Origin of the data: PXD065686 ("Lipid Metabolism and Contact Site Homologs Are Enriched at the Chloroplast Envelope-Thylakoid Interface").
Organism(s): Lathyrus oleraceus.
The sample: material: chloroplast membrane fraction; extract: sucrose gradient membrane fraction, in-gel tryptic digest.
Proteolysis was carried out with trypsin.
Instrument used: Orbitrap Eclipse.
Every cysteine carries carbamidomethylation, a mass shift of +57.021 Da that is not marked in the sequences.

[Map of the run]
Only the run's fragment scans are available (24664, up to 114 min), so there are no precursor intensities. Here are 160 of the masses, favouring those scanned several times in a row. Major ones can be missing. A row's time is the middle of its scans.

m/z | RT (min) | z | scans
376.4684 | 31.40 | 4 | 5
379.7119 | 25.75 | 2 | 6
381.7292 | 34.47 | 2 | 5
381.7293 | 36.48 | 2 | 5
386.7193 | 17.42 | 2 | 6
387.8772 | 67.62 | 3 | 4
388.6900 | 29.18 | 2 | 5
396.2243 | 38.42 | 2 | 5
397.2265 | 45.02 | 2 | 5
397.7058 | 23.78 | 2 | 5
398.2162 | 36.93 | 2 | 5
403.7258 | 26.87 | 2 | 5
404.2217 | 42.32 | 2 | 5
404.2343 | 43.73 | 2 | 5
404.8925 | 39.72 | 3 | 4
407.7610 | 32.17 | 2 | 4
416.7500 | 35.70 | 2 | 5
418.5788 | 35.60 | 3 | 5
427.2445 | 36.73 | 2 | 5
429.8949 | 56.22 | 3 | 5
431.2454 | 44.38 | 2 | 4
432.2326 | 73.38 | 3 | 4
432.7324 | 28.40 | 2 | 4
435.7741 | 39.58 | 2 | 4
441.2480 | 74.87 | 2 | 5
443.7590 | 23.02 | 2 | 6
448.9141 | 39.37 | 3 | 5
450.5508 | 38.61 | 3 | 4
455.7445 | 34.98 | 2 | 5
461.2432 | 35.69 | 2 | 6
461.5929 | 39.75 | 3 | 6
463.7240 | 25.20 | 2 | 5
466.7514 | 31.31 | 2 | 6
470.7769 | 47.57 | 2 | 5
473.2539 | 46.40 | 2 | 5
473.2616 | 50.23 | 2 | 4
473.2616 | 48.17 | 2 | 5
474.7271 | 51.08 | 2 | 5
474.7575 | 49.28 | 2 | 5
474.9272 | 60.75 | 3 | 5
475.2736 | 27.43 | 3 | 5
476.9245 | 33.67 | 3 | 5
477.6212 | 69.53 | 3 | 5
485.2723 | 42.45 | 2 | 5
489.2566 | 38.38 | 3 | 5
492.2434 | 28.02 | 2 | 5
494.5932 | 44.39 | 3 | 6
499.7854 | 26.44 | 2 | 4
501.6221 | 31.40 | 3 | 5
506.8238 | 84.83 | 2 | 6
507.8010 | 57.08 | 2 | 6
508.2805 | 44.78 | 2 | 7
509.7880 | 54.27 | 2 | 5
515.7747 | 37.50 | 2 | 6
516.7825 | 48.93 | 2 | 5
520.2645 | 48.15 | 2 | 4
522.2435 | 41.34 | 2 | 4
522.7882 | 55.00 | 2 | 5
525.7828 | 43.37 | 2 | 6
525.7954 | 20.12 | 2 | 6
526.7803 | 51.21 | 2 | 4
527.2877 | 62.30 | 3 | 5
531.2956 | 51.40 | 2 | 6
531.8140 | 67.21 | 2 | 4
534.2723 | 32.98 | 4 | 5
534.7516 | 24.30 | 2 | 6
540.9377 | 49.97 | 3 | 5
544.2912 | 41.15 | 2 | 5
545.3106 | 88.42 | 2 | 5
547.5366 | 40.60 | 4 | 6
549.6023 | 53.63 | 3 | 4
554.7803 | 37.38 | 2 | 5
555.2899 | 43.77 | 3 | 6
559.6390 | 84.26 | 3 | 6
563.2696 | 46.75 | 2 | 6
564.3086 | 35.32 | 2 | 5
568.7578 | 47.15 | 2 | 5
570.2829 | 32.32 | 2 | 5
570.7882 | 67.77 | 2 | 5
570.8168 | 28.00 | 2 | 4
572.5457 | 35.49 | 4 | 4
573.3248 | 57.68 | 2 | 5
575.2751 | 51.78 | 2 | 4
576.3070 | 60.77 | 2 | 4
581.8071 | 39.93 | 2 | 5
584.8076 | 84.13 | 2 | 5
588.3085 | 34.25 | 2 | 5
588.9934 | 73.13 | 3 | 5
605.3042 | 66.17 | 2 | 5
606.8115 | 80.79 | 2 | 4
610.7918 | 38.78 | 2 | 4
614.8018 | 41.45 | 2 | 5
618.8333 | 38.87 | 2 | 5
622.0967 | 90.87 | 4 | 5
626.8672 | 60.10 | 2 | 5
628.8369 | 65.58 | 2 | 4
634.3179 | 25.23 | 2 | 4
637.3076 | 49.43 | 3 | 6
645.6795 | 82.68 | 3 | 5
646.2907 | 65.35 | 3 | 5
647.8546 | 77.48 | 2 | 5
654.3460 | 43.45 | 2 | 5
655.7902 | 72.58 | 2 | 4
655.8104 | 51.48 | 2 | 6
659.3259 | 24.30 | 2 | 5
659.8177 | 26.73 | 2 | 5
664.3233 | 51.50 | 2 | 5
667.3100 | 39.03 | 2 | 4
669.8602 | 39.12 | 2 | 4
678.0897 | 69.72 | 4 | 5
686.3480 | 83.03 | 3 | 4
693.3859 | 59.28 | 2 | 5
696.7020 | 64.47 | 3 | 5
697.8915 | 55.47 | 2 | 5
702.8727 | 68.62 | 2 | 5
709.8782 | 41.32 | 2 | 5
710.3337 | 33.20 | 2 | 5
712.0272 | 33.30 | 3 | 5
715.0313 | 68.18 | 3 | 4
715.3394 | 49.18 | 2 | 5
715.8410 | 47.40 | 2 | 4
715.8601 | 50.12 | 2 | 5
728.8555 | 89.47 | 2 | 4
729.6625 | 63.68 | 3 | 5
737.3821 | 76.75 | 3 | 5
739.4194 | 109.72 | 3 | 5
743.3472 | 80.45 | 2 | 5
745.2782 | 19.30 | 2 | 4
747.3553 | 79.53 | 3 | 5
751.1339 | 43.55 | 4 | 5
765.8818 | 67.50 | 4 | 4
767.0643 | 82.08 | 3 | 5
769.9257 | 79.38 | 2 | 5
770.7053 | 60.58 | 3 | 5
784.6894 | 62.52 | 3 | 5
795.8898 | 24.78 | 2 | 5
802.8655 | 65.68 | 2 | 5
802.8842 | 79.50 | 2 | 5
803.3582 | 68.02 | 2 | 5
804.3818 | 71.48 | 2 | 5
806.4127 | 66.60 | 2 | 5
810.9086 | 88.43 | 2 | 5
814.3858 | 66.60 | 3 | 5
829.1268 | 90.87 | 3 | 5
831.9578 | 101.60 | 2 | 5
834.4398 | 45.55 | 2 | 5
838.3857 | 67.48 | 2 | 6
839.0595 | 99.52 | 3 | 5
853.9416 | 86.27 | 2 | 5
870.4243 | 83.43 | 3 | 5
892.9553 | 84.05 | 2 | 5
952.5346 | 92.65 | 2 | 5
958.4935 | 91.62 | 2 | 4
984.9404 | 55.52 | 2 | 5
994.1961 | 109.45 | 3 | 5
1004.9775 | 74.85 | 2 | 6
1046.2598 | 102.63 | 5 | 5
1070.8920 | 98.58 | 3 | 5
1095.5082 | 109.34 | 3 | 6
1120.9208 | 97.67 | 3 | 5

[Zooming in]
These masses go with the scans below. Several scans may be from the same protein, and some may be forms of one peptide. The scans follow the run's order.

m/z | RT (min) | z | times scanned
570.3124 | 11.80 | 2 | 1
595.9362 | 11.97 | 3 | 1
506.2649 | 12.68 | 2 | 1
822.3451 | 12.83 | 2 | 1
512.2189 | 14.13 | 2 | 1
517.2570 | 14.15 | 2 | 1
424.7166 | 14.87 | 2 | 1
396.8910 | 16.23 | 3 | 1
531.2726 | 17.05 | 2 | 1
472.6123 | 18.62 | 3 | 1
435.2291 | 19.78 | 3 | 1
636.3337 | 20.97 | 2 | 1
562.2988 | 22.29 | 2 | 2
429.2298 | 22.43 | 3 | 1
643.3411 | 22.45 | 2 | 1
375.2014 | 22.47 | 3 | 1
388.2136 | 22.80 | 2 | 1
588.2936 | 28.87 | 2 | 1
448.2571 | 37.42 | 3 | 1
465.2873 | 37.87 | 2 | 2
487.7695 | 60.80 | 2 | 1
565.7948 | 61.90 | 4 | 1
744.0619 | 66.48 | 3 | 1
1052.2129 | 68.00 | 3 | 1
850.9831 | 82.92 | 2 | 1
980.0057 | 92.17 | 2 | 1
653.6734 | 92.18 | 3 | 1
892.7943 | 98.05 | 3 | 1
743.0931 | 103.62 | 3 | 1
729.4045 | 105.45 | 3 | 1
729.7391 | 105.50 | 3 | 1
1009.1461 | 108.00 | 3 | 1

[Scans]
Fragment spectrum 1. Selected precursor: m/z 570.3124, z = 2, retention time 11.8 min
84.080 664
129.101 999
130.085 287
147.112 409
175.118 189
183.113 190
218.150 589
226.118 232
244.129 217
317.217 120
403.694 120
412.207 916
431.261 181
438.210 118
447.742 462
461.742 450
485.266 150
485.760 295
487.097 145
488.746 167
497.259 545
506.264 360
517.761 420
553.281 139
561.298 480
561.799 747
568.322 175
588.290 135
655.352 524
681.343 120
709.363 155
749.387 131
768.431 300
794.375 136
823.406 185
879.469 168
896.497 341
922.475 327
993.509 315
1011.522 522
Assignments: 147.112 [y1 +K], 218.150 [y2 +A], 317.217 [y3 +V], 431.261 [y4 +N], 568.322 [y5 +H], 655.352 [y6 +S], 768.431 [y7 +L], 896.497 [y8 +Q], 1011.522 [y9 +D], 506.264 [y9 2+], 244.129 [b2 +KD], 709.363 [b6], 823.406 [b7 +N], 412.207 [b7 2+], 922.475 [b8 +V], 461.742 [b8 2+], 993.509 [b9 +A], 497.259 [b9 2+], 129.101 [y1-H2O], 130.085 [y1-NH3], 879.469 [y8-NH3], 226.118 [b2-H2O], 403.694 [b7-NH3 2+], 488.746 [b9-NH3 2+], 561.799 [p-NH3 2+], 438.210 [int SHNV], 84.080 [K-NH3 immonium]
First choice: KDQLSHNVAK (0.99)
Source protein: cytochrome-b5 reductase (KIW84_032865, A0A9D4XYP2)

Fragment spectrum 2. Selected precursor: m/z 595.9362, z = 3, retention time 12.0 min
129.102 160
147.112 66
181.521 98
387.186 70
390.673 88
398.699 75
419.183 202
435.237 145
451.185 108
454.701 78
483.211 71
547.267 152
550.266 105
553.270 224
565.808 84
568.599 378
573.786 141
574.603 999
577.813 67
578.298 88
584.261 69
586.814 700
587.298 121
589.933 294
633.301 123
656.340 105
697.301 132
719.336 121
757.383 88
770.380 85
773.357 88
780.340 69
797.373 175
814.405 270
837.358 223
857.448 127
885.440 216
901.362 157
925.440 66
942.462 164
Assignments: 147.112 [y1 +K], 435.237 [y3 +CK], 550.266 [y4 +D], 697.301 [y5 +M[Oxidation]], 901.362 [y7 +GM[Oxidation]], 451.185 [y7 2+], 656.340 [b5], 757.383 [b6 +T], 814.405 [b7 +G], 885.440 [b8 +A], 942.462 [b9 +G], 129.102 [y1-H2O], 633.301 [y5-CH4SO], 780.340 [y6-CH4SO], 837.358 [y7-CH4SO], 419.183 [y7-CH4SO 2+], 797.373 [b7-NH3], 398.699 [b7-H2O 2+], 925.440 [b9-NH3], 857.448 [a8], 574.603 [p-CH4SO 3+], 589.933 [p-H2O 3+]
First choice: QLREETGAGM[Oxidation]M[Oxidation]DCKK (0.99)
Source protein: Elongation factor Ts, mitochondrial (EFTS, A0A9D4YQ80)

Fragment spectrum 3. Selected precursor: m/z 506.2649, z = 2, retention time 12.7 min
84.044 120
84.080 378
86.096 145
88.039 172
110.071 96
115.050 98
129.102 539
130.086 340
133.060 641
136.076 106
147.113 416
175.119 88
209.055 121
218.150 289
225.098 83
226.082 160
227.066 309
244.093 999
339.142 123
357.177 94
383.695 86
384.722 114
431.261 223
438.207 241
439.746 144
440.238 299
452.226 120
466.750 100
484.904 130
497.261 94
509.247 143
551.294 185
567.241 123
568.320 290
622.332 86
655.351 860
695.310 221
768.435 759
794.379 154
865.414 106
Compared with scan 1, this peptide measures about 128.10 Da lighter. The peaks in common include that scan's y1, y2, y4, y5, y6 and y7. Shifted by that mass: that scan's b7 to 695.310 (b6 here), b8 to 794.379 (b7 here), b9 to 865.414 (b8 here).
Assignments: 147.113 [y1 +K], 218.150 [y2 +A], 431.261 [y4 +NV], 568.320 [y5 +H], 655.351 [y6 +S], 768.435 [y7 +L], 384.722 [y7 2+], 244.093 [b2 +DQ], 357.177 [b3 +L], 695.310 [b6 +SHN], 794.379 [b7 +V], 865.414 [b8 +A], 129.102 [y1-H2O], 130.086 [y1-NH3], 551.294 [y5-NH3], 439.746 [y8-H2O 2+], 440.238 [y8-NH3 2+], 226.082 [b2-H2O], 227.066 [b2-NH3], 88.039 [a1], 497.261 [p-H2O 2+], 225.098 [int SH], 339.142 [int SHN], 438.207 [int SHNV], 452.226 [int LSHN], 84.044 [Q-NH3 immonium], 84.080 [K-NH3 immonium], 86.096 [L/I immonium], 110.071 [H immonium]
First choice: DQLSHNVAK (0.99)
Source protein: cytochrome-b5 reductase (KIW84_032865, A0A9D4XYP2)

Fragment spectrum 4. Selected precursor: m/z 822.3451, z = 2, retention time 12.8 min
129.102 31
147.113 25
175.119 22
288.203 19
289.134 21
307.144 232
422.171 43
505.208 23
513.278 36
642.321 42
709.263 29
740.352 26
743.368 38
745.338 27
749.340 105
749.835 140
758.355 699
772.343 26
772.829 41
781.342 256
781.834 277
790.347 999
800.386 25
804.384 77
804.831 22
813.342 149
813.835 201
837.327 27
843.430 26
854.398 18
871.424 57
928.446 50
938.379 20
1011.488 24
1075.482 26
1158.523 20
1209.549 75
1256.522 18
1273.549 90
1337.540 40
Assignments: 147.113 [y1 +K], 307.144 [y2 +C], 422.171 [y3 +D], 513.278 [b4], 642.321 [b5 +E], 743.368 [b6 +T], 800.386 [b7 +G], 871.424 [b8 +A], 928.446 [b9 +G], 1075.482 [b10 +M[Oxidation]], 1337.540 [b12 +M[Oxidation]D], 129.102 [y1-H2O], 289.134 [y2-H2O], 505.208 [y4-CH4SO], 709.263 [y6-CH4SO], 837.327 [y8-CH4SO], 854.398 [b8-NH3], 1011.488 [b10-CH4SO], 1158.523 [b11-CH4SO], 1273.549 [b12-CH4SO], 843.430 [a8], 790.347 [p-CH4SO 2+], 813.342 [p-H2O 2+], 813.835 [p-NH3 2+]
First choice: QLRDETGAGM[Oxidation]M[Oxidation]DCK (0.99)
Source protein: Elongation factor Ts, mitochondrial (EFTS, A0A9D4YQ80)

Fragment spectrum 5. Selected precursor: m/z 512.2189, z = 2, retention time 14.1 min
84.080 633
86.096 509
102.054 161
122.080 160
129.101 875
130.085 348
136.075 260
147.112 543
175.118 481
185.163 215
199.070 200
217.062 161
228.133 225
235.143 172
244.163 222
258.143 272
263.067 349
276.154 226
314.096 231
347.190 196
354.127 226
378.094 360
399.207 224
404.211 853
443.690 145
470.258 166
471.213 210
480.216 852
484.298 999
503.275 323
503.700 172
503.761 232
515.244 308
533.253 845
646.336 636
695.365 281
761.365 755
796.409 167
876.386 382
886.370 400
Assignments: 147.112 [y1 +K], 276.154 [y2 +E], 347.190 [y3 +A], 404.211 [y4 +G], 533.253 [y5 +E], 646.336 [y6 +I], 761.365 [y7 +D], 876.386 [y8 +D], 263.067 [b2 +M[Oxidation]D], 378.094 [b3 +D], 129.101 [y1-H2O], 130.085 [y1-NH3], 258.143 [y2-H2O], 515.244 [y5-H2O], 199.070 [b2-CH4SO], 314.096 [b3-CH4SO], 480.216 [p-CH4SO 2+], 503.700 [p-NH3 2+], 84.080 [K-NH3 immonium], 86.096 [L/I immonium], 102.054 [E immonium]
First choice: M[Oxidation]DDIEGAEK (0.99)
Source protein: Pentatricopeptide repeat-containing protein At1g02150 (KIW84_056884, A0A9D4X4F0)

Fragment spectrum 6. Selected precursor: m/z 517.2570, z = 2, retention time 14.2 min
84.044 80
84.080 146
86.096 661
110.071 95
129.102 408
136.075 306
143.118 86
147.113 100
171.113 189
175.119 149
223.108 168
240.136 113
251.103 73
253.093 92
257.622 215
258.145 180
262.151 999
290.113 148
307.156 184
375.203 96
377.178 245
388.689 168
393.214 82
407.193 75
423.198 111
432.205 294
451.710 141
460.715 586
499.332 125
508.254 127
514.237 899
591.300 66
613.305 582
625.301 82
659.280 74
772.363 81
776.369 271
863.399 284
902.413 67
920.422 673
Assignments: 175.119 [y1 +R], 262.151 [y2 +S], 377.178 [y3 +D], 514.237 [y4 +H], 257.622 [y4 2+], 613.305 [y5 +V], 307.156 [y5 2+], 776.369 [y6 +Y], 388.689 [y6 2+], 863.399 [y7 +S], 432.205 [y7 2+], 920.422 [y8 +G], 460.715 [y8 2+], 171.113 [b2 +IG], 258.145 [b3 +S], 772.363 [b7], 423.198 [y7-H2O 2+], 902.413 [y8-H2O], 451.710 [y8-H2O 2+], 240.136 [b3-H2O], 143.118 [a2], 508.254 [p-H2O 2+], 223.108 [int SY-CO], 251.103 [int SY], 253.093 [int HD], 407.193 [int GSYV], 86.096 [L/I immonium], 110.071 [H immonium], 136.075 [Y immonium]
First choice: IGSYVHDSR (0.99)
Source protein: Elongation factor Ts, mitochondrial (EFTS, A0A9D4YQ80)

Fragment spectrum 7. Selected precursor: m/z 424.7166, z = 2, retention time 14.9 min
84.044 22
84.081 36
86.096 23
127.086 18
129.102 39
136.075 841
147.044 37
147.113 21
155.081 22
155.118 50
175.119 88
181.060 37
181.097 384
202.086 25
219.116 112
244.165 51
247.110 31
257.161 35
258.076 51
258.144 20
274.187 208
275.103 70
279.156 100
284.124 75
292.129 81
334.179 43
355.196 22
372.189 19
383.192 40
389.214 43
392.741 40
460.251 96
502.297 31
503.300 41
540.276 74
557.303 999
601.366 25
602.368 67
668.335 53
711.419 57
Assignments: 175.119 [y1 +R], 274.187 [y2 +V], 460.251 [y4 +GE], 557.303 [y5 +P], 279.156 [y5 2+], 292.129 [b2 +YQ], 257.161 [y2-NH3], 540.276 [y5-NH3], 668.335 [y6-NH3], 334.179 [y6-H2O 2+], 275.103 [b2-NH3], 127.086 [int PG-CO], 155.081 [int PG], 284.124 [int PGE], 383.192 [int PGEV], 84.044 [E-H2O immonium], 136.075 [Y immonium]
First choice: YQPGEVR (0.99)
Source protein: cytochrome-b5 reductase (KIW84_032865, A0A9D4XYP2)

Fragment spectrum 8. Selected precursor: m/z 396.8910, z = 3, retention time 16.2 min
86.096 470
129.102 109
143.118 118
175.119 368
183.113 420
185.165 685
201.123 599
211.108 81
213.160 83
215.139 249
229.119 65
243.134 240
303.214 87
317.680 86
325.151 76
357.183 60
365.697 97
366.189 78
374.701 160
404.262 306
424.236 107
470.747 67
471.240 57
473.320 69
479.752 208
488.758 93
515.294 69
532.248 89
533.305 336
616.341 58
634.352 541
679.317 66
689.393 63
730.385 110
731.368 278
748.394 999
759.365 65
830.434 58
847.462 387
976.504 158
Assignments: 175.119 [y1 +R], 303.214 [y2 +K], 404.262 [y3 +T], 533.305 [y4 +E], 634.352 [y5 +T], 317.680 [y5 2+], 748.394 [y6 +N], 374.701 [y6 2+], 847.462 [y7 +V], 424.236 [y7 2+], 976.504 [y8 +E], 488.758 [y8 2+], 213.160 [b2 +VI], 515.294 [y4-H2O], 616.341 [y5-H2O], 730.385 [y6-H2O], 731.368 [y6-NH3], 365.697 [y6-H2O 2+], 366.189 [y6-NH3 2+], 830.434 [y7-NH3], 479.752 [y8-H2O 2+], 185.165 [a2], 201.123 [int EV-CO], 211.108 [int EV-H2O], 215.139 [int IE-CO], 229.119 [int EV], 243.134 [int IE], 86.096 [L/I immonium]
First choice: VIEVNTETKR (0.99)
Source protein: Elongation factor Ts, mitochondrial (EFTS, A0A9D4YQ80)

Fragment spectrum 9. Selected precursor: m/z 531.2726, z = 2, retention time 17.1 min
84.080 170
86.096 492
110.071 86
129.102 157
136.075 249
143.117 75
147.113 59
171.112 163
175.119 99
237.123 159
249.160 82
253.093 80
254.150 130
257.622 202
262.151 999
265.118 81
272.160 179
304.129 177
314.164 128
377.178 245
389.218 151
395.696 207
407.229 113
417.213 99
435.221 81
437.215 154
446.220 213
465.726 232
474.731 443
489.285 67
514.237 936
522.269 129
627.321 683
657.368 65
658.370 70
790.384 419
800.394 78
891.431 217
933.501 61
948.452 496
Assignments: 175.119 [y1 +R], 262.151 [y2 +S], 377.178 [y3 +D], 514.237 [y4 +H], 257.622 [y4 2+], 627.321 [y5 +I], 314.164 [y5 2+], 790.384 [y6 +Y], 395.696 [y6 2+], 891.431 [y7 +T], 446.220 [y7 2+], 948.452 [y8 +G], 474.731 [y8 2+], 171.112 [b2 +IG], 272.160 [b3 +T], 435.221 [b4 +Y], 800.394 [b7 +IHD], 437.215 [y7-H2O 2+], 465.726 [y8-H2O 2+], 254.150 [b3-H2O], 417.213 [b4-H2O], 143.117 [a2], 407.229 [a4], 522.269 [p-H2O 2+], 237.123 [int TY-CO], 253.093 [int HD], 265.118 [int TY], 86.096 [L/I immonium], 110.071 [H immonium], 136.075 [Y immonium]
First choice: IGTYIHDSR (0.99)
Source protein: Elongation factor Ts, mitochondrial (EFTS, A0A9D4YQ80)

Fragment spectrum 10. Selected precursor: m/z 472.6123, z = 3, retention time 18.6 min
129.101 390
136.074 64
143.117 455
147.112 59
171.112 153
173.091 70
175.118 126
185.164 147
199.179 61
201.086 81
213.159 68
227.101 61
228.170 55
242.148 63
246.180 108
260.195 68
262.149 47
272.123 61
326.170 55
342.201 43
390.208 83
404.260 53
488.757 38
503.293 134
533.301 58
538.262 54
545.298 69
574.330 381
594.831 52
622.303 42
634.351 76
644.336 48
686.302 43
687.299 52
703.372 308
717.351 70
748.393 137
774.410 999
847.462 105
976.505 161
Relative to scan 8, the neutral mass is about 227.16 Da heavier. The peaks in common include scan 8's y1, y3, y4, y5, y6, y7, y8 and y8 2+.
Assignments: 175.118 [y1 +R], 404.260 [y3 +TK], 533.301 [y4 +E], 634.351 [y5 +T], 748.393 [y6 +N], 847.462 [y7 +V], 976.505 [y8 +E], 488.757 [y8 2+], 545.298 [y9 2+ +I], 594.831 [y10 2+ +V], 228.170 [b2 +VK]
First choice: VKVIEVNTETKR (0.99)
Source protein: Elongation factor Ts, mitochondrial (EFTS, A0A9D4YQ80)
Likely co-fragmented peptide: AVAEALQSR [z=2] - 171.112 [b2], 242.148 [b3], 262.149 [y2], 390.208 [y3], 503.293 [y4], 574.330 [y5], 703.372 [y6], 774.410 [y7]

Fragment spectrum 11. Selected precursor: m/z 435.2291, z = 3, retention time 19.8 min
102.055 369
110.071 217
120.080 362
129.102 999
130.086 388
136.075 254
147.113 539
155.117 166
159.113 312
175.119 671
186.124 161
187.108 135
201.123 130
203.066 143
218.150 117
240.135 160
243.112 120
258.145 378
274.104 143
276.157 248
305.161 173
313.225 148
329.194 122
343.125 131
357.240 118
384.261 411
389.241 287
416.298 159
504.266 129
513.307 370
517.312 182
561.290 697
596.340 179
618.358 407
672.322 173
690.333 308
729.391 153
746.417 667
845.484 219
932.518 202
Assignments: 147.113 [y1 +K], 276.157 [y2 +E], 389.241 [y3 +L], 504.266 [y4 +D], 561.290 [y5 +G], 690.333 [y6 +E], 313.225 [b3 +KAL], 384.261 [b4 +A], 513.307 [b5 +E], 129.102 [y1-H2O], 130.086 [y1-NH3], 258.145 [y2-H2O], 672.322 [y6-H2O], 596.340 [b6-H2O], 102.055 [E immonium]
First choice: KALAETEGDLEK (0.99)
Source protein: Elongation factor Ts, mitochondrial (EFTS, A0A9D4YQ80)

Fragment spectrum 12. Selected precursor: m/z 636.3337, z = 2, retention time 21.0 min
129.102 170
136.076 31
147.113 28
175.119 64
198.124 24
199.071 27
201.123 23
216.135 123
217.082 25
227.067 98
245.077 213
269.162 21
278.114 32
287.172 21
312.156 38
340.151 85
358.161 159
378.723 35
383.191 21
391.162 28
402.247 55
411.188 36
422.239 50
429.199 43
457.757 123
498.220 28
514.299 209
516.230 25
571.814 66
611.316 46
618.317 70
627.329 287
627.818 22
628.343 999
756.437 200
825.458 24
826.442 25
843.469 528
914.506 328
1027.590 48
Assignments: 175.119 [y1 +R], 402.247 [y3 +NI], 628.343 [y5 +PE], 756.437 [y6 +K], 378.723 [y6 2+], 843.469 [y7 +S], 422.239 [y7 2+], 914.506 [y8 +A], 457.757 [y8 2+], 1027.590 [y9 +L], 514.299 [y9 2+], 571.814 [y10 2+ +D], 245.077 [b2 +ED], 358.161 [b3 +L], 429.199 [b4 +A], 516.230 [b5 +S], 611.316 [y5-NH3], 825.458 [y7-H2O], 826.442 [y7-NH3], 227.067 [b2-H2O], 340.151 [b3-H2O], 411.188 [b4-H2O], 498.220 [b5-H2O], 217.082 [a2], 627.329 [p-H2O 2+], 627.818 [p-NH3 2+], 198.124 [int SK-H2O], 216.135 [int SK], 269.162 [int ASK-H2O], 287.172 [int ASK]
First choice: EDLASKPENIR (0.99)
Source protein: Elongation factor Ts, mitochondrial (EFTS, A0A9D4YQ80)

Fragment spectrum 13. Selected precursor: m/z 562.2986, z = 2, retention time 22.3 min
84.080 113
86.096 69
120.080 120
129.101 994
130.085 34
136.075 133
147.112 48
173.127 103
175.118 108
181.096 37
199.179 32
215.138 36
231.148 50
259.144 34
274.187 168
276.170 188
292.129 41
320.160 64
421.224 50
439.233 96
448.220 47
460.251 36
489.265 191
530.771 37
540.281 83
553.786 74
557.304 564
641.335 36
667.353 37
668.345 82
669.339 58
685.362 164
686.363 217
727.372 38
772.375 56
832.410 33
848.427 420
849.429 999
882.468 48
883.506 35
Relative to scan 7, the neutral mass is about 275.16 Da heavier. The peaks in common include that scan's y1, y2, y4 and y5.
Assignments: 175.118 [y1 +R], 274.187 [y2 +V], 460.251 [y4 +GE], 557.304 [y5 +P], 685.362 [y6 +Q], 848.427 [y7 +Y], 276.170 [b2 +FK], 439.233 [b3 +Y], 540.281 [y5-NH3], 667.353 [y6-H2O], 259.144 [b2-NH3], 421.224 [b3-H2O], 553.786 [p-NH3 2+], 292.129 [int YQ], 84.080 [K-NH3 immonium], 120.080 [F immonium], 136.075 [Y immonium]
First choice: FKYQPGEVR (0.99)
Source protein: cytochrome-b5 reductase (KIW84_032865, A0A9D4XYP2)

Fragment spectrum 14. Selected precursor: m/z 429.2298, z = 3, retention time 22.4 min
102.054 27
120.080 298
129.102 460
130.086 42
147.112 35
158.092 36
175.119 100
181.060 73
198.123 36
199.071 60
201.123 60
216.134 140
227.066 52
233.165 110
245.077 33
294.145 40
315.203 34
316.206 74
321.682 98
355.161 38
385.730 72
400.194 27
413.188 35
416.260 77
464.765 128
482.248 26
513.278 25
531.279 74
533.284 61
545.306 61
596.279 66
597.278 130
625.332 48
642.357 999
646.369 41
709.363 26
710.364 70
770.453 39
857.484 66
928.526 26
Assignments: 175.119 [y1 +R], 416.260 [y3 +QI], 545.306 [y4 +E], 642.357 [y5 +P], 321.682 [y5 2+], 770.453 [y6 +K], 385.730 [y6 2+], 857.484 [y7 +S], 928.526 [y8 +A], 464.765 [y8 2+], 245.077 [b2 +ED], 158.092 [y1-NH3], 625.332 [y5-NH3], 227.066 [b2-H2O], 102.054 [a1], 198.123 [int SK-H2O], 216.134 [int SK], 355.161 [int PEQ]
First choice: EDLASKPEQIR (0.99)
Source protein: Elongation factor Ts, mitochondrial (EFTS, A0A9D4YQ80)

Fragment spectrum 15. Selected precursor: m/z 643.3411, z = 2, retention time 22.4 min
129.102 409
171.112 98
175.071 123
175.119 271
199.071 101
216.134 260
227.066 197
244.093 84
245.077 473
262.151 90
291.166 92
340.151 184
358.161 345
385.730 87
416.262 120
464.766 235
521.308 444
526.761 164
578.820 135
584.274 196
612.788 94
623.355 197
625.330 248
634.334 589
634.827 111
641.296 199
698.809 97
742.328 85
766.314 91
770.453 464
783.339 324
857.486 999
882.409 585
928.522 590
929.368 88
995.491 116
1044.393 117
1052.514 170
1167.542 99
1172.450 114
The same neutral mass as scan 14, in a different charge state and at about the same time. Shared peaks include scan 14's b2, y1, y3, y6, y6 2+, y7, y8 and y8 2+.
Assignments: 175.119 [y1 +R], 416.262 [y3 +QI], 770.453 [y6 +KPE], 385.730 [y6 2+], 857.486 [y7 +S], 928.522 [y8 +A], 464.766 [y8 2+], 521.308 [y9 2+ +L], 578.820 [y10 2+ +D], 245.077 [b2 +ED], 358.161 [b3 +L], 625.330 [y5-NH3], 227.066 [b2-H2O], 340.151 [b3-H2O], 634.334 [p-H2O 2+], 634.827 [p-NH3 2+], 216.134 [int SK]
First choice: EDLASKPEQIR (0.99)
Source protein: Elongation factor Ts, mitochondrial (EFTS, A0A9D4YQ80)

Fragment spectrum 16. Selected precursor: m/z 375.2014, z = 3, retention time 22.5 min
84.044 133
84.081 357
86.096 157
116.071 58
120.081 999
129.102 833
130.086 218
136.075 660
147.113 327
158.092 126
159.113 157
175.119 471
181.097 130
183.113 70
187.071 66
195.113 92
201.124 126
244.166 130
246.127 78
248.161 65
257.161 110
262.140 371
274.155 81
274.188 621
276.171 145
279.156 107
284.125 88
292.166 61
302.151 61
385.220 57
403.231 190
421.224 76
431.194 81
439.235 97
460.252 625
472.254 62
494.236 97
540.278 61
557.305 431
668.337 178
The same neutral mass as scan 13, in a different charge state and at about the same time. The peaks in common include scan 13's b2, b3, y1, y2, y4 and y5.
Assignments: 175.119 [y1 +R], 274.188 [y2 +V], 403.231 [y3 +E], 460.252 [y4 +G], 557.305 [y5 +P], 279.156 [y5 2+], 276.171 [b2 +FK], 439.235 [b3 +Y], 158.092 [y1-NH3], 257.161 [y2-NH3], 385.220 [y3-H2O], 540.278 [y5-NH3], 668.337 [y6-NH3], 421.224 [b3-H2O], 187.071 [int GE], 284.125 [int PGE], 292.166 [int KY], 84.044 [E-H2O immonium], 84.081 [K-NH3 immonium], 120.081 [F immonium], 136.075 [Y immonium]
First choice: FKYQPGEVR (0.98)
Source protein: cytochrome-b5 reductase (KIW84_032865, A0A9D4XYP2)

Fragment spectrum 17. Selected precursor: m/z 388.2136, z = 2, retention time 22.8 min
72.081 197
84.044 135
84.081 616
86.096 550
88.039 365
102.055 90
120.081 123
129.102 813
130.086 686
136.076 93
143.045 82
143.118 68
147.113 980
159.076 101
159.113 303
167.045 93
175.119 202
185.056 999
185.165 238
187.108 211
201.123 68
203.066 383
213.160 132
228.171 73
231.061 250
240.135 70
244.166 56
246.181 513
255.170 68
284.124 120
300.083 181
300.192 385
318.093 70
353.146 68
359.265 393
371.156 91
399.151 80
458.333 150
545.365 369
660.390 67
Assignments: 147.113 [y1 +K], 246.181 [y2 +V], 359.265 [y3 +L], 458.333 [y4 +V], 545.365 [y5 +S], 660.390 [y6 +D], 231.061 [b2 +DD], 318.093 [b3 +S], 129.102 [y1-H2O], 130.086 [y1-NH3], 228.171 [y2-H2O], 300.083 [b3-H2O], 399.151 [b4-H2O], 88.039 [a1], 203.066 [a2], 159.113 [int SV-CO], 185.165 [int VL-CO], 187.108 [int SV], 213.160 [int VL], 300.192 [int SVL], 72.081 [V immonium], 84.081 [K-NH3 immonium], 86.096 [L/I immonium]
First choice: DDSVLVK (0.99)
Source protein: Elongation factor Ts, mitochondrial (EFTS, A0A9D4YQ80)

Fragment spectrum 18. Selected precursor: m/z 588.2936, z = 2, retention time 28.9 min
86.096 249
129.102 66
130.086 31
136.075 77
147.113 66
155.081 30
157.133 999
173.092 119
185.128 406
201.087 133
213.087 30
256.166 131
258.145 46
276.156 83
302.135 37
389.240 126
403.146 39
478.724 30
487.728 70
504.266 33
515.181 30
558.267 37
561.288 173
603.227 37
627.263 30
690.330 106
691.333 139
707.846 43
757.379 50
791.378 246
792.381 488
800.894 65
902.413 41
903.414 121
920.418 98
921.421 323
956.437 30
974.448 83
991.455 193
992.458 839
Compared with scan 11, the neutral mass is about 128.09 Da lighter. Recurring here: that scan's y1, y2, y3, y4, y5 and y6. Moved by the same mass: scan 11's b3 to 185.128 (b2 here), b4 to 256.166 (b3 here).
Assignments: 147.113 [y1 +K], 276.156 [y2 +E], 389.240 [y3 +L], 504.266 [y4 +D], 561.288 [y5 +G], 690.330 [y6 +E], 791.378 [y7 +T], 920.418 [y8 +E], 991.455 [y9 +A], 185.128 [b2 +AL], 256.166 [b3 +A], 129.102 [y1-H2O], 130.086 [y1-NH3], 258.145 [y2-H2O], 902.413 [y8-H2O], 157.133 [a2], 173.092 [int AE-CO], 201.087 [int AE], 302.135 [int AET], 403.146 [int TEGD], 86.096 [L/I immonium]
First choice: ALAETEGDLEK (0.99)
Source protein: Elongation factor Ts, mitochondrial (EFTS, A0A9D4YQ80)

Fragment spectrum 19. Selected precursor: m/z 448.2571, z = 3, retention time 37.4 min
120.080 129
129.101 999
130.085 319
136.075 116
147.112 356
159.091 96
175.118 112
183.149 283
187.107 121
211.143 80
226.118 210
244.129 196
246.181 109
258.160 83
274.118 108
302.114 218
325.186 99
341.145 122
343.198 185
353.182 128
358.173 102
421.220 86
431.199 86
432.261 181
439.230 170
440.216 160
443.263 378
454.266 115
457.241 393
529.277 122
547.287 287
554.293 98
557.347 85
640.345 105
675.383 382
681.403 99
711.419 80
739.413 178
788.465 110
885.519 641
Assignments: 147.112 [y1 +K], 246.181 [y2 +V], 432.261 [y3 +W], 547.287 [y4 +D], 675.383 [y5 +K], 788.465 [y6 +I], 885.519 [y7 +P], 443.263 [y7 2+], 358.173 [b3 +NDK], 457.241 [b4 +V], 554.293 [b5 +P], 129.101 [y1-H2O], 130.085 [y1-NH3], 529.277 [y4-H2O], 341.145 [b3-NH3], 439.230 [b4-H2O], 440.216 [b4-NH3], 325.186 [b6-H2O 2+], 183.149 [int PI-CO], 211.143 [int PI], 244.129 [int DK], 274.118 [int DW-CO], 302.114 [int DW], 343.198 [int DKV], 454.266 [int PIKD], 640.345 [int PIKDW], 739.413 [int PIKDWV], 159.091 [W immonium]
First choice: NDKVPIKDWVK isolated at M+1 (0.99)
Source protein: Elongation factor Ts, mitochondrial (EFTS, A0A9D4YQ80)

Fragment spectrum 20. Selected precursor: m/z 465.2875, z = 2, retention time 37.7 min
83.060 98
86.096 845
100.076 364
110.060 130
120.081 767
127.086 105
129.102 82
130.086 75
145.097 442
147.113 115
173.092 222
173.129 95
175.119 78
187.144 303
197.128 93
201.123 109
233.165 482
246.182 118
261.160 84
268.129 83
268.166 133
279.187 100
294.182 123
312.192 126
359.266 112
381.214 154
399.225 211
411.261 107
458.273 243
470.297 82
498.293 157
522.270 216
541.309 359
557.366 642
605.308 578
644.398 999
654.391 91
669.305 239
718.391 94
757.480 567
Assignments: 147.113 [y1 +K], 246.182 [y2 +V], 359.266 [y3 +L], 557.366 [y5 +PT], 279.187 [y5 2+], 644.398 [y6 +S], 757.480 [y7 +I], 173.092 [b2 +AT], 129.102 [y1-H2O], 130.086 [y1-NH3], 268.166 [b3-H2O], 145.097 [a2], 173.129 [int IS-CO], 201.123 [int IS], 294.182 [int PTL-H2O], 312.192 [int PTL], 399.225 [int TISP], 411.261 [int PTLV], 86.096 [L/I immonium]
First choice: ATISPTLVK (0.99)
Source protein: Elongation factor Ts, mitochondrial (EFTS, A0A9D4YQ80)

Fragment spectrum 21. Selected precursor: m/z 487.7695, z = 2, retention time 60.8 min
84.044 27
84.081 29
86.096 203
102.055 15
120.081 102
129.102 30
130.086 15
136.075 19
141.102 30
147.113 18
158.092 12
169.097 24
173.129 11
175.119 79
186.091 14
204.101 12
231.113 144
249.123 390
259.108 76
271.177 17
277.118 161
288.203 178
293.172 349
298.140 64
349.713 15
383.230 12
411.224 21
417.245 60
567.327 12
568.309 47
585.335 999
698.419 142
Assignments: 175.119 [y1 +R], 288.203 [y2 +I], 417.245 [y3 +E], 585.335 [y5 +PA], 293.172 [y5 2+], 698.419 [y6 +L], 349.713 [y6 2+], 277.118 [b2 +EF], 158.092 [y1-NH3], 271.177 [y2-NH3], 567.327 [y5-H2O], 568.309 [y5-NH3], 259.108 [b2-H2O], 102.055 [a1], 249.123 [a2], 141.102 [int PA-CO], 169.097 [int PA], 298.140 [int PAE], 411.224 [int LPAE], 84.044 [E-H2O immonium], 86.096 [L/I immonium], 120.081 [F immonium]
First choice: EFLPAEIR (0.99)
Source protein: Rhodanese domain-containing protein (KIW84_052980, A0A9D4WRC5)

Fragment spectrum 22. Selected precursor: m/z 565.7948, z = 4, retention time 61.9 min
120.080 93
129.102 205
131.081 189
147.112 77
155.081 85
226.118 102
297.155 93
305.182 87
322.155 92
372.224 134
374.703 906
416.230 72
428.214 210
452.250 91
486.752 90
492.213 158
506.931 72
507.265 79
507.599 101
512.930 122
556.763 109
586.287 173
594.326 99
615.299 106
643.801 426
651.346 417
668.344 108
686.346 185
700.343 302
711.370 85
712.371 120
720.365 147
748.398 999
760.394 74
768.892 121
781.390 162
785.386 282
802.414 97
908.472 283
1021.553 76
Assignments: 147.112 [y1 +K], 305.182 [y3 +TG], 452.250 [y4 +F], 594.326 [y6 +AA], 651.346 [y7 +G], 748.398 [y8 +P], 374.703 [y8 2+], 492.213 [b4], 785.386 [b7 +PPV], 586.287 [b10 2+ +KEE], 643.801 [b11 2+ +D], 700.343 [b12 2+ +L], 686.346 [b19 3+], 129.102 [y1-H2O], 428.214 [b4-CH4SO], 155.081 [int PG], 226.118 [int PGA], 297.155 [int PGAA], 120.080 [F immonium]
First choice: KSEM[Oxidation]PPVKEEDLIPGAAFTGK (0.99)
Source protein: Elongation factor Ts, mitochondrial (EFTS, A0A9D4YQ80)

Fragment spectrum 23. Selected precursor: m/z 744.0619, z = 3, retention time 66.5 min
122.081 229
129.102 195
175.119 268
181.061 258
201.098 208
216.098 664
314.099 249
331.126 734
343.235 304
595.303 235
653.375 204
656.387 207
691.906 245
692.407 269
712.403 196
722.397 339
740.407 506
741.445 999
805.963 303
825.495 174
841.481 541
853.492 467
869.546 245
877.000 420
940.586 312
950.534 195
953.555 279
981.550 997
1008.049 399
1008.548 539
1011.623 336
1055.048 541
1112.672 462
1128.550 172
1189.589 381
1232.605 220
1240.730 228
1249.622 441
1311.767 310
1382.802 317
Assignments: 343.235 [y3 +PVK], 869.546 [y8], 940.586 [y9 +A], 1011.623 [y10 +A], 1112.672 [y11 +T], 1240.730 [y12 +Q], 1311.767 [y13 +A], 656.387 [y13 2+], 1382.802 [y14 +A], 691.906 [y14 2+], 805.963 [y16 2+ +EV], 841.481 [y17 2+ +A], 877.000 [y18 2+ +A], 950.534 [y19 2+ +F], 1008.049 [y20 2+ +D], 216.098 [b2 +SQ], 331.126 [b3 +D], 129.102 [y1-H2O], 314.099 [b3-NH3], 692.407 [y14 2+ iso1], 1008.548 [y20 2+ iso1]
First choice: SQDFAAEVAAQTAAKPVTTPVK (0.99)
Source protein: Elongation factor Ts, mitochondrial (EFTS, A0A9D4YQ80)

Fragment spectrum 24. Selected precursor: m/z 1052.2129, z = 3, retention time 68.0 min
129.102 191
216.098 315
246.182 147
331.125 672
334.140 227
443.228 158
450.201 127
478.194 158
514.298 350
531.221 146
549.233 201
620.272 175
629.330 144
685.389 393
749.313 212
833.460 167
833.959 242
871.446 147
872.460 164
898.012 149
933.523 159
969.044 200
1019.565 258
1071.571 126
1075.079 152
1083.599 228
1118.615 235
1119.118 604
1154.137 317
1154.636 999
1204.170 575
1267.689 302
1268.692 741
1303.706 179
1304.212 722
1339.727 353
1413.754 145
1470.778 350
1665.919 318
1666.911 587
Compared with scan 23, this peptide measures about 924.45 Da heavier. Recurring here: that scan's b2 and b3. Shifted by that mass, divided by the ion's charge: scan 23's y3 to 1267.689 (y12 here), y13 2+ to 1118.615 (y22 2+ here), y14 2+ to 1154.137 (y23 2+ here), y17 2+ to 1303.706 (y26 2+ here).
Assignments: 246.182 [y2 +VK], 685.389 [y7], 1071.571 [y10 +KEE], 1267.689 [y12 +PV], 1665.919 [y16], 833.460 [y16 2+], 1118.615 [y22 2+], 1154.137 [y23 2+ +A], 1303.706 [y26 2+ +AEV], 216.098 [b2 +SQ], 331.125 [b3 +D], 478.194 [b4 +F], 549.233 [b5 +A], 620.272 [b6 +A], 749.313 [b7 +E], 129.102 [y1-H2O], 531.221 [b5-H2O], 450.201 [a4], 334.140 [int DFA], 833.959 [y16 2+ iso1], 1119.118 [y22 2+ iso1], 1666.911 [y16 iso1]
First choice: SQDFAAEVAAQTAAKPVTTPVKEEPAAAEVK (0.90)
Source protein: Elongation factor Ts, mitochondrial (EFTS, A0A9D4YQ80)

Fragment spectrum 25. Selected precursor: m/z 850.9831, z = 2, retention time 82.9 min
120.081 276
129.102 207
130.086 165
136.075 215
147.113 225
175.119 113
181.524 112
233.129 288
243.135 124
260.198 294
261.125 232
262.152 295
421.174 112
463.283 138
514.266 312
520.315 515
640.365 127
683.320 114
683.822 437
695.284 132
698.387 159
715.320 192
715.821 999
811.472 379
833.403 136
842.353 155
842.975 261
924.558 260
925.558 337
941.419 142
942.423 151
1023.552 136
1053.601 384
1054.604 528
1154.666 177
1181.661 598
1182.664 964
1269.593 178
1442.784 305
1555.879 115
Assignments: 147.113 [y1 +K], 260.198 [y2 +I], 520.315 [y4 +PY], 514.266 [b4], 698.387 [b6 +LA], 811.472 [b7 +L], 924.558 [b8 +L], 1053.601 [b9 +E], 1181.661 [b10 +Q], 129.102 [y1-H2O], 130.086 [y1-NH3], 136.075 [Y immonium]
First choice: RLEDLALLEQPYIK (0.99)
Source protein: Elongation factor Ts, mitochondrial (EFTS, A0A9D4YQ80)

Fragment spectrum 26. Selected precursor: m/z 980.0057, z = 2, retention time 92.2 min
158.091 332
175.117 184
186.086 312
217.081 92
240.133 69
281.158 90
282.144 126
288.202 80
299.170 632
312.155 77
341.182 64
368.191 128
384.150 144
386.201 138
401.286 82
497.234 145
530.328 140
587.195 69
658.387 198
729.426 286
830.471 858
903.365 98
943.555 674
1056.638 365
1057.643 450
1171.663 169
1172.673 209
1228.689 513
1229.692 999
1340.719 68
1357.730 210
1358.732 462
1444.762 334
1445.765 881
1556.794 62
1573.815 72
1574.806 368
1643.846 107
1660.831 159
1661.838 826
Assignments: 175.117 [y1 +R], 288.202 [y2 +L], 401.286 [y3 +L], 530.328 [y4 +E], 658.387 [y5 +Q], 729.426 [y6 +A], 830.471 [y7 +T], 943.555 [y8 +I], 1056.638 [y9 +I], 1171.663 [y10 +D], 1228.689 [y11 +G], 1357.730 [y12 +E], 1444.762 [y13 +S], 1573.815 [y14 +E], 1660.831 [y15 +S], 186.086 [b2 +NA], 299.170 [b3 +L], 386.201 [b4 +S], 903.365 [b9], 281.158 [b3-H2O], 282.144 [b3-NH3], 368.191 [b4-H2O], 497.234 [b5-H2O], 158.091 [a2], 217.081 [int SE], 1057.643 [y9 iso1], 1172.673 [y10 iso1]
First choice: NALSESEGDIITAQELLR (0.99)
Source protein: Elongation factor Ts, mitochondrial (EFTS, A0A9D4YQ80)

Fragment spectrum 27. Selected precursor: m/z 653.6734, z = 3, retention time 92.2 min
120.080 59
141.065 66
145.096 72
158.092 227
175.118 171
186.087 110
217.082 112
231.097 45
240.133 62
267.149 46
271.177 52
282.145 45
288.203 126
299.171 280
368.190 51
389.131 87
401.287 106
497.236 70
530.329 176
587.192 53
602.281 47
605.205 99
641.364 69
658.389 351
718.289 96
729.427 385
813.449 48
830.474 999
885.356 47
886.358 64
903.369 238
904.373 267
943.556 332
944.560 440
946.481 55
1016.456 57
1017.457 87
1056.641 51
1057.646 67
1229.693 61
The same neutral mass as scan 26, in a different charge state and at about the same time. Shared peaks include scan 26's y2, y3, y4, y5, y6, y7, y8 and y9.
Assignments: 175.118 [y1 +R], 288.203 [y2 +L], 401.287 [y3 +L], 530.329 [y4 +E], 658.389 [y5 +Q], 729.427 [y6 +A], 830.474 [y7 +T], 943.556 [y8 +I], 1056.641 [y9 +I], 186.087 [b2 +NA], 299.171 [b3 +L], 602.281 [b6 +SES], 903.369 [b9 +EGD], 1016.456 [b10 +I], 641.364 [y5-NH3], 813.449 [y7-NH3], 282.145 [b3-NH3], 368.190 [b4-H2O], 497.236 [b5-H2O], 885.356 [b9-H2O], 158.092 [a2], 271.177 [a3], 217.082 [int SE], 389.131 [int SEGD], 904.373 [b9 iso1], 1057.646 [y9 iso1]
First choice: NALSESEGDIITAQELLR (0.99)
Source protein: Elongation factor Ts, mitochondrial (EFTS, A0A9D4YQ80)

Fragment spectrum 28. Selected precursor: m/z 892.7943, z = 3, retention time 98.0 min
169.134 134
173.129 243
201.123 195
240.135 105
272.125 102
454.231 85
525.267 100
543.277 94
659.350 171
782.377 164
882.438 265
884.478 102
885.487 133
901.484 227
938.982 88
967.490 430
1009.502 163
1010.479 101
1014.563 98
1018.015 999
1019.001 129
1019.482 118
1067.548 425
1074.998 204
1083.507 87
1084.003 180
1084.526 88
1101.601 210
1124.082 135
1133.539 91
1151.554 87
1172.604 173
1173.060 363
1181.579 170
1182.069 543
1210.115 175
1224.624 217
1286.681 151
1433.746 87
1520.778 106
Assignments: 659.350 [y6], 901.484 [y8 +NK], 1014.563 [y9 +I], 1101.601 [y10 +S], 1286.681 [y12 +NA], 1433.746 [y13 +F], 1520.778 [y14 +S], 882.438 [y16 2+ +NE], 938.982 [y17 2+ +I], 967.490 [y18 2+ +G], 1018.015 [y19 2+ +T], 1067.548 [y20 2+ +V], 1124.082 [y21 2+ +L], 1210.115 [y23 2+ +GD], 543.277 [b6], 1172.604 [y22-H2O 2+], 240.135 [b3-H2O], 525.267 [b6-H2O], 173.129 [int VT-CO], 201.123 [int VT], 272.125 [int VGD]
First choice: ASVGDLVTGINESFNASINKGENALR (0.99)
Source protein: Rhodanese domain-containing protein (KIW84_052980, A0A9D4WRC5)

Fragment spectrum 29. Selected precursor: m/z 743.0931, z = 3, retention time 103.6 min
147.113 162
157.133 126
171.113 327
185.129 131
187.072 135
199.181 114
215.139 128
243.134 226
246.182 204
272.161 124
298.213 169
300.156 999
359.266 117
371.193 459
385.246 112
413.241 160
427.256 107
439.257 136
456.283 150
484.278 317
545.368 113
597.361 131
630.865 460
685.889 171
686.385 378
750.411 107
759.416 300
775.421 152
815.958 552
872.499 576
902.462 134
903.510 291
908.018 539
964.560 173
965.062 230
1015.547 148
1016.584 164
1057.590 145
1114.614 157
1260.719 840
Against scan 17, the neutral mass is about 1451.84 Da heavier. The peaks in common include that scan's y1, y2, y3 and y5.
Assignments: 147.113 [y1 +K], 246.182 [y2 +V], 359.266 [y3 +L], 545.368 [y5 +SV], 775.421 [y7 +DD], 903.510 [y8 +K], 1260.719 [y11 +PFI], 630.865 [y11 2+], 759.416 [y13 2+ +EQ], 815.958 [y14 2+ +L], 872.499 [y15 2+ +L], 908.018 [y16 2+ +A], 964.560 [y17 2+ +L], 1057.590 [y19 2+ +GE], 171.113 [b2 +LG], 300.156 [b3 +E], 413.241 [b4 +L], 484.278 [b5 +A], 597.361 [b6 +L], 685.889 [y12-H2O 2+], 686.385 [y12-NH3 2+], 750.411 [y13-H2O 2+], 272.161 [a3], 385.246 [a4], 456.283 [a5], 157.133 [int LA-CO], 185.129 [int LA], 187.072 [int GE], 215.139 [int EL-CO], 243.134 [int EL], 298.213 [int LAL], 371.193 [int LEQ], 427.256 [int ELAL], 965.062 [y17 2+ iso1]
First choice: LGELALLEQPFIKDDSVLVK (0.99)
Source protein: Elongation factor Ts, mitochondrial (EFTS, A0A9D4YQ80)

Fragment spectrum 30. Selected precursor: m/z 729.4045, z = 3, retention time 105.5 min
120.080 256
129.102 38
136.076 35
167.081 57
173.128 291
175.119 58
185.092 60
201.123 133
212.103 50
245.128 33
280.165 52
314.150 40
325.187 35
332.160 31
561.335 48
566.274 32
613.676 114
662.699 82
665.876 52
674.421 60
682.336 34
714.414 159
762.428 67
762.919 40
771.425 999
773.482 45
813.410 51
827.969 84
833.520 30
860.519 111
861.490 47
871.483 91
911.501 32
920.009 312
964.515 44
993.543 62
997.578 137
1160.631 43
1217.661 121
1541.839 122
Assignments: 175.119 [y1 +R], 561.335 [y5], 674.421 [y6 +I], 773.482 [y7 +V], 860.519 [y8 +S], 997.578 [y9 +H], 1160.631 [y10 +Y], 1217.661 [y11 +G], 665.876 [y12 2+ +L], 1541.839 [y14 +PN], 771.425 [y14 2+], 827.969 [y15 2+ +I], 871.483 [y16 2+ +S], 920.009 [y17 2+ +P], 613.676 [y17 3+], 993.543 [y18 2+ +F], 662.699 [y18 3+], 201.123 [b2 +SI], 911.501 [y17-NH3 2+], 173.128 [a2], 167.081 [int PS-H2O], 185.092 [int PS], 212.103 [int PN], 245.128 [int FP], 314.150 [int FPS-H2O], 325.187 [int IPN], 332.160 [int FPS], 120.080 [F immonium], 136.076 [Y immonium]
First choice: SIFPSIPNLGYHSVISSLVR (0.99)
Source protein: Pentatricopeptide repeat-containing protein At1g02150 (KIW84_056884, A0A9D4X4F0)

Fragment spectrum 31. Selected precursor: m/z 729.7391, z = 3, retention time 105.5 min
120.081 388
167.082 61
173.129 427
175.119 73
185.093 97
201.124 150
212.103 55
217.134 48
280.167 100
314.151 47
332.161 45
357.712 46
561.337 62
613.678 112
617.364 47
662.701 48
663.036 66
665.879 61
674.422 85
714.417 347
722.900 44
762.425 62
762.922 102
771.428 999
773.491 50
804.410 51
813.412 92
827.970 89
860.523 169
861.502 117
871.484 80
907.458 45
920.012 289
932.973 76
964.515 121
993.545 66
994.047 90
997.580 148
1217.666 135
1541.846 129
Assignments: 175.119 [y1 +R], 561.337 [y5], 674.422 [y6 +I], 773.491 [y7 +V], 860.523 [y8 +S], 997.580 [y9 +H], 1217.666 [y11 +GY], 665.879 [y12 2+ +L], 722.900 [y13 2+ +N], 1541.846 [y14 +P], 771.428 [y14 2+], 827.970 [y15 2+ +I], 871.484 [y16 2+ +S], 920.012 [y17 2+ +P], 613.678 [y17 3+], 993.545 [y18 2+ +F], 662.701 [y18 3+], 201.124 [b2 +SI], 762.425 [y14-H2O 2+], 173.129 [a2], 167.082 [int PS-H2O], 185.093 [int PS], 212.103 [int PN], 314.151 [int FPS-H2O], 332.161 [int FPS], 120.081 [F immonium], 663.036 [y18 3+ iso1], 762.922 [y14-H2O 2+ iso1], 994.047 [y18 2+ iso1]
First choice: SIFPSIPNLGYHSVISSLVR isolated at M+1 (0.99)
Source protein: Pentatricopeptide repeat-containing protein At1g02150 (KIW84_056884, A0A9D4X4F0)

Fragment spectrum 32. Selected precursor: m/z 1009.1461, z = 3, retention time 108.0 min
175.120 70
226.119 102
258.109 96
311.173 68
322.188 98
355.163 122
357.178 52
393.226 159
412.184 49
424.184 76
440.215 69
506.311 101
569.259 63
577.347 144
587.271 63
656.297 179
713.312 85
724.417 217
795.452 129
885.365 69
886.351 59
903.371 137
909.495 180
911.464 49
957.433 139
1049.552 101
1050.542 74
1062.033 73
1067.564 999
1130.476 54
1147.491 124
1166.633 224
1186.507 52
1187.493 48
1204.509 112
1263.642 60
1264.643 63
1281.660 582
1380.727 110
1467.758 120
Assignments: 175.120 [y1 +R], 322.188 [y2 +F], 393.226 [y3 +A], 506.311 [y4 +L], 577.347 [y5 +A], 724.417 [y6 +F], 795.452 [y7 +A], 909.495 [y8 +N], 1067.564 [y10 +GT], 1166.633 [y11 +V], 1281.660 [y12 +D], 1380.727 [y13 +V], 1467.758 [y14 +S], 911.464 [y17 2+ +PQE], 1062.033 [y20 2+ +PFG], 258.109 [b3 +EGA], 357.178 [b4 +V], 587.271 [b6 +TE], 903.371 [b9 +SDN], 1147.491 [b11 +PF], 1204.509 [b12 +G], 1049.552 [y10-H2O], 1050.542 [y10-NH3], 1263.642 [y12-H2O], 1264.643 [y12-NH3], 440.215 [b5-H2O], 569.259 [b6-H2O], 656.297 [b7-H2O], 885.365 [b9-H2O], 886.351 [b9-NH3], 1130.476 [b11-NH3], 1186.507 [b12-H2O], 1187.493 [b12-NH3], 226.119 [int PQ], 355.163 [int PQE], 412.184 [int GPQE]
First choice: EGAVTESDNPFGPQESVDVGTNAFALAFR (0.99)
Source protein: Elongation factor Ts, mitochondrial (EFTS, A0A9D4YQ80)

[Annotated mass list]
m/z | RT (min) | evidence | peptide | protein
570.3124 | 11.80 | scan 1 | KDQLSHNVAK | cytochrome-b5 reductase (A0A9D4XYP2)
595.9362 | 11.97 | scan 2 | QLREETGAGM[Oxidation]M[Oxidation]DCKK | EFTS
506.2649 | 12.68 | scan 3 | DQLSHNVAK | cytochrome-b5 reductase (A0A9D4XYP2)
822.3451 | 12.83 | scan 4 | QLRDETGAGM[Oxidation]M[Oxidation]DCK | EFTS
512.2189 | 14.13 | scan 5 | M[Oxidation]DDIEGAEK | Pentatricopeptide repeat-containing protein At1g02150 (A0A9D4X4F0)
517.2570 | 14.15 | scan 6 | IGSYVHDSR | EFTS
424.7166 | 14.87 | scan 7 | YQPGEVR | cytochrome-b5 reductase (A0A9D4XYP2)
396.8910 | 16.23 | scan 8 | VIEVNTETKR | EFTS
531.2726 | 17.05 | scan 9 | IGTYIHDSR | EFTS
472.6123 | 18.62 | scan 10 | VKVIEVNTETKR | EFTS
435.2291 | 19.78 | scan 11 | KALAETEGDLEK | EFTS
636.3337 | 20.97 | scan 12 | EDLASKPENIR | EFTS
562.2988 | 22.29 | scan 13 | FKYQPGEVR | cytochrome-b5 reductase (A0A9D4XYP2)
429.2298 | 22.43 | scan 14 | EDLASKPEQIR | EFTS
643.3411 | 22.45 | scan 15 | EDLASKPEQIR | EFTS
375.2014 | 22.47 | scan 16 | FKYQPGEVR | cytochrome-b5 reductase (A0A9D4XYP2)
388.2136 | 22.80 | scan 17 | DDSVLVK | EFTS
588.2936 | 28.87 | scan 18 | ALAETEGDLEK | EFTS
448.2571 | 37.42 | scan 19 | NDKVPIKDWVK isolated at M+1 | EFTS
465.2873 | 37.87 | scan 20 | ATISPTLVK | EFTS
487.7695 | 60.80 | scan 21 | EFLPAEIR | Rhodanese domain-containing protein (A0A9D4WRC5)
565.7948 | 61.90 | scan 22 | KSEM[Oxidation]PPVKEEDLIPGAAFTGK | EFTS
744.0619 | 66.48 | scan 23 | SQDFAAEVAAQTAAKPVTTPVK | EFTS
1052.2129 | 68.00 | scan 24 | SQDFAAEVAAQTAAKPVTTPVKEEPAAAEVK | EFTS
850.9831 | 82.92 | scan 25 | RLEDLALLEQPYIK | EFTS
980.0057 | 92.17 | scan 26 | NALSESEGDIITAQELLR | EFTS
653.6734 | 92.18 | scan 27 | NALSESEGDIITAQELLR | EFTS
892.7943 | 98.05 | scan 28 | ASVGDLVTGINESFNASINKGENALR | Rhodanese domain-containing protein (A0A9D4WRC5)
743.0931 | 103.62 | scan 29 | LGELALLEQPFIKDDSVLVK | EFTS
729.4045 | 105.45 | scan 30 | SIFPSIPNLGYHSVISSLVR | Pentatricopeptide repeat-containing protein At1g02150 (A0A9D4X4F0)
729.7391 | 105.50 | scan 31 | SIFPSIPNLGYHSVISSLVR isolated at M+1 | Pentatricopeptide repeat-containing protein At1g02150 (A0A9D4X4F0)
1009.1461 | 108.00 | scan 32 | EGAVTESDNPFGPQESVDVGTNAFALAFR | EFTS

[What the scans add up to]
- Scans 1, 3, 7, 13 and 16: 4 peptides of cytochrome-b5 reductase (KIW84_032865, A0A9D4XYP2). These scans cover residues 52-61 and 143-151 of its 278 residues.
- Scans 2, 4, 6, 8, 9, 10, 11, 12, 14, 15, 17, 18, 19, 20, 22, 23, 24, 25, 26, 27, 29 and 32: 20 peptides of Elongation factor Ts, mitochondrial (EFTS, A0A9D4YQ80). These scans cover residues 131-151, 197-208, 324-352, 597-637, 657-665, 726-736, 747-771, 799-829, 847-872, 898-906, 967-977 and 989-1008 of its 1044 residues.
- Scans 5, 30 and 31: 2 peptides of Pentatricopeptide repeat-containing protein At1g02150 (KIW84_056884, A0A9D4X4F0). These scans cover residues 339-367 of its 536 residues.
- Scans 21 and 28: 2 peptides of Rhodanese domain-containing protein (KIW84_052980, A0A9D4WRC5). These scans cover residues 142-167 and 259-266 of its 618 residues.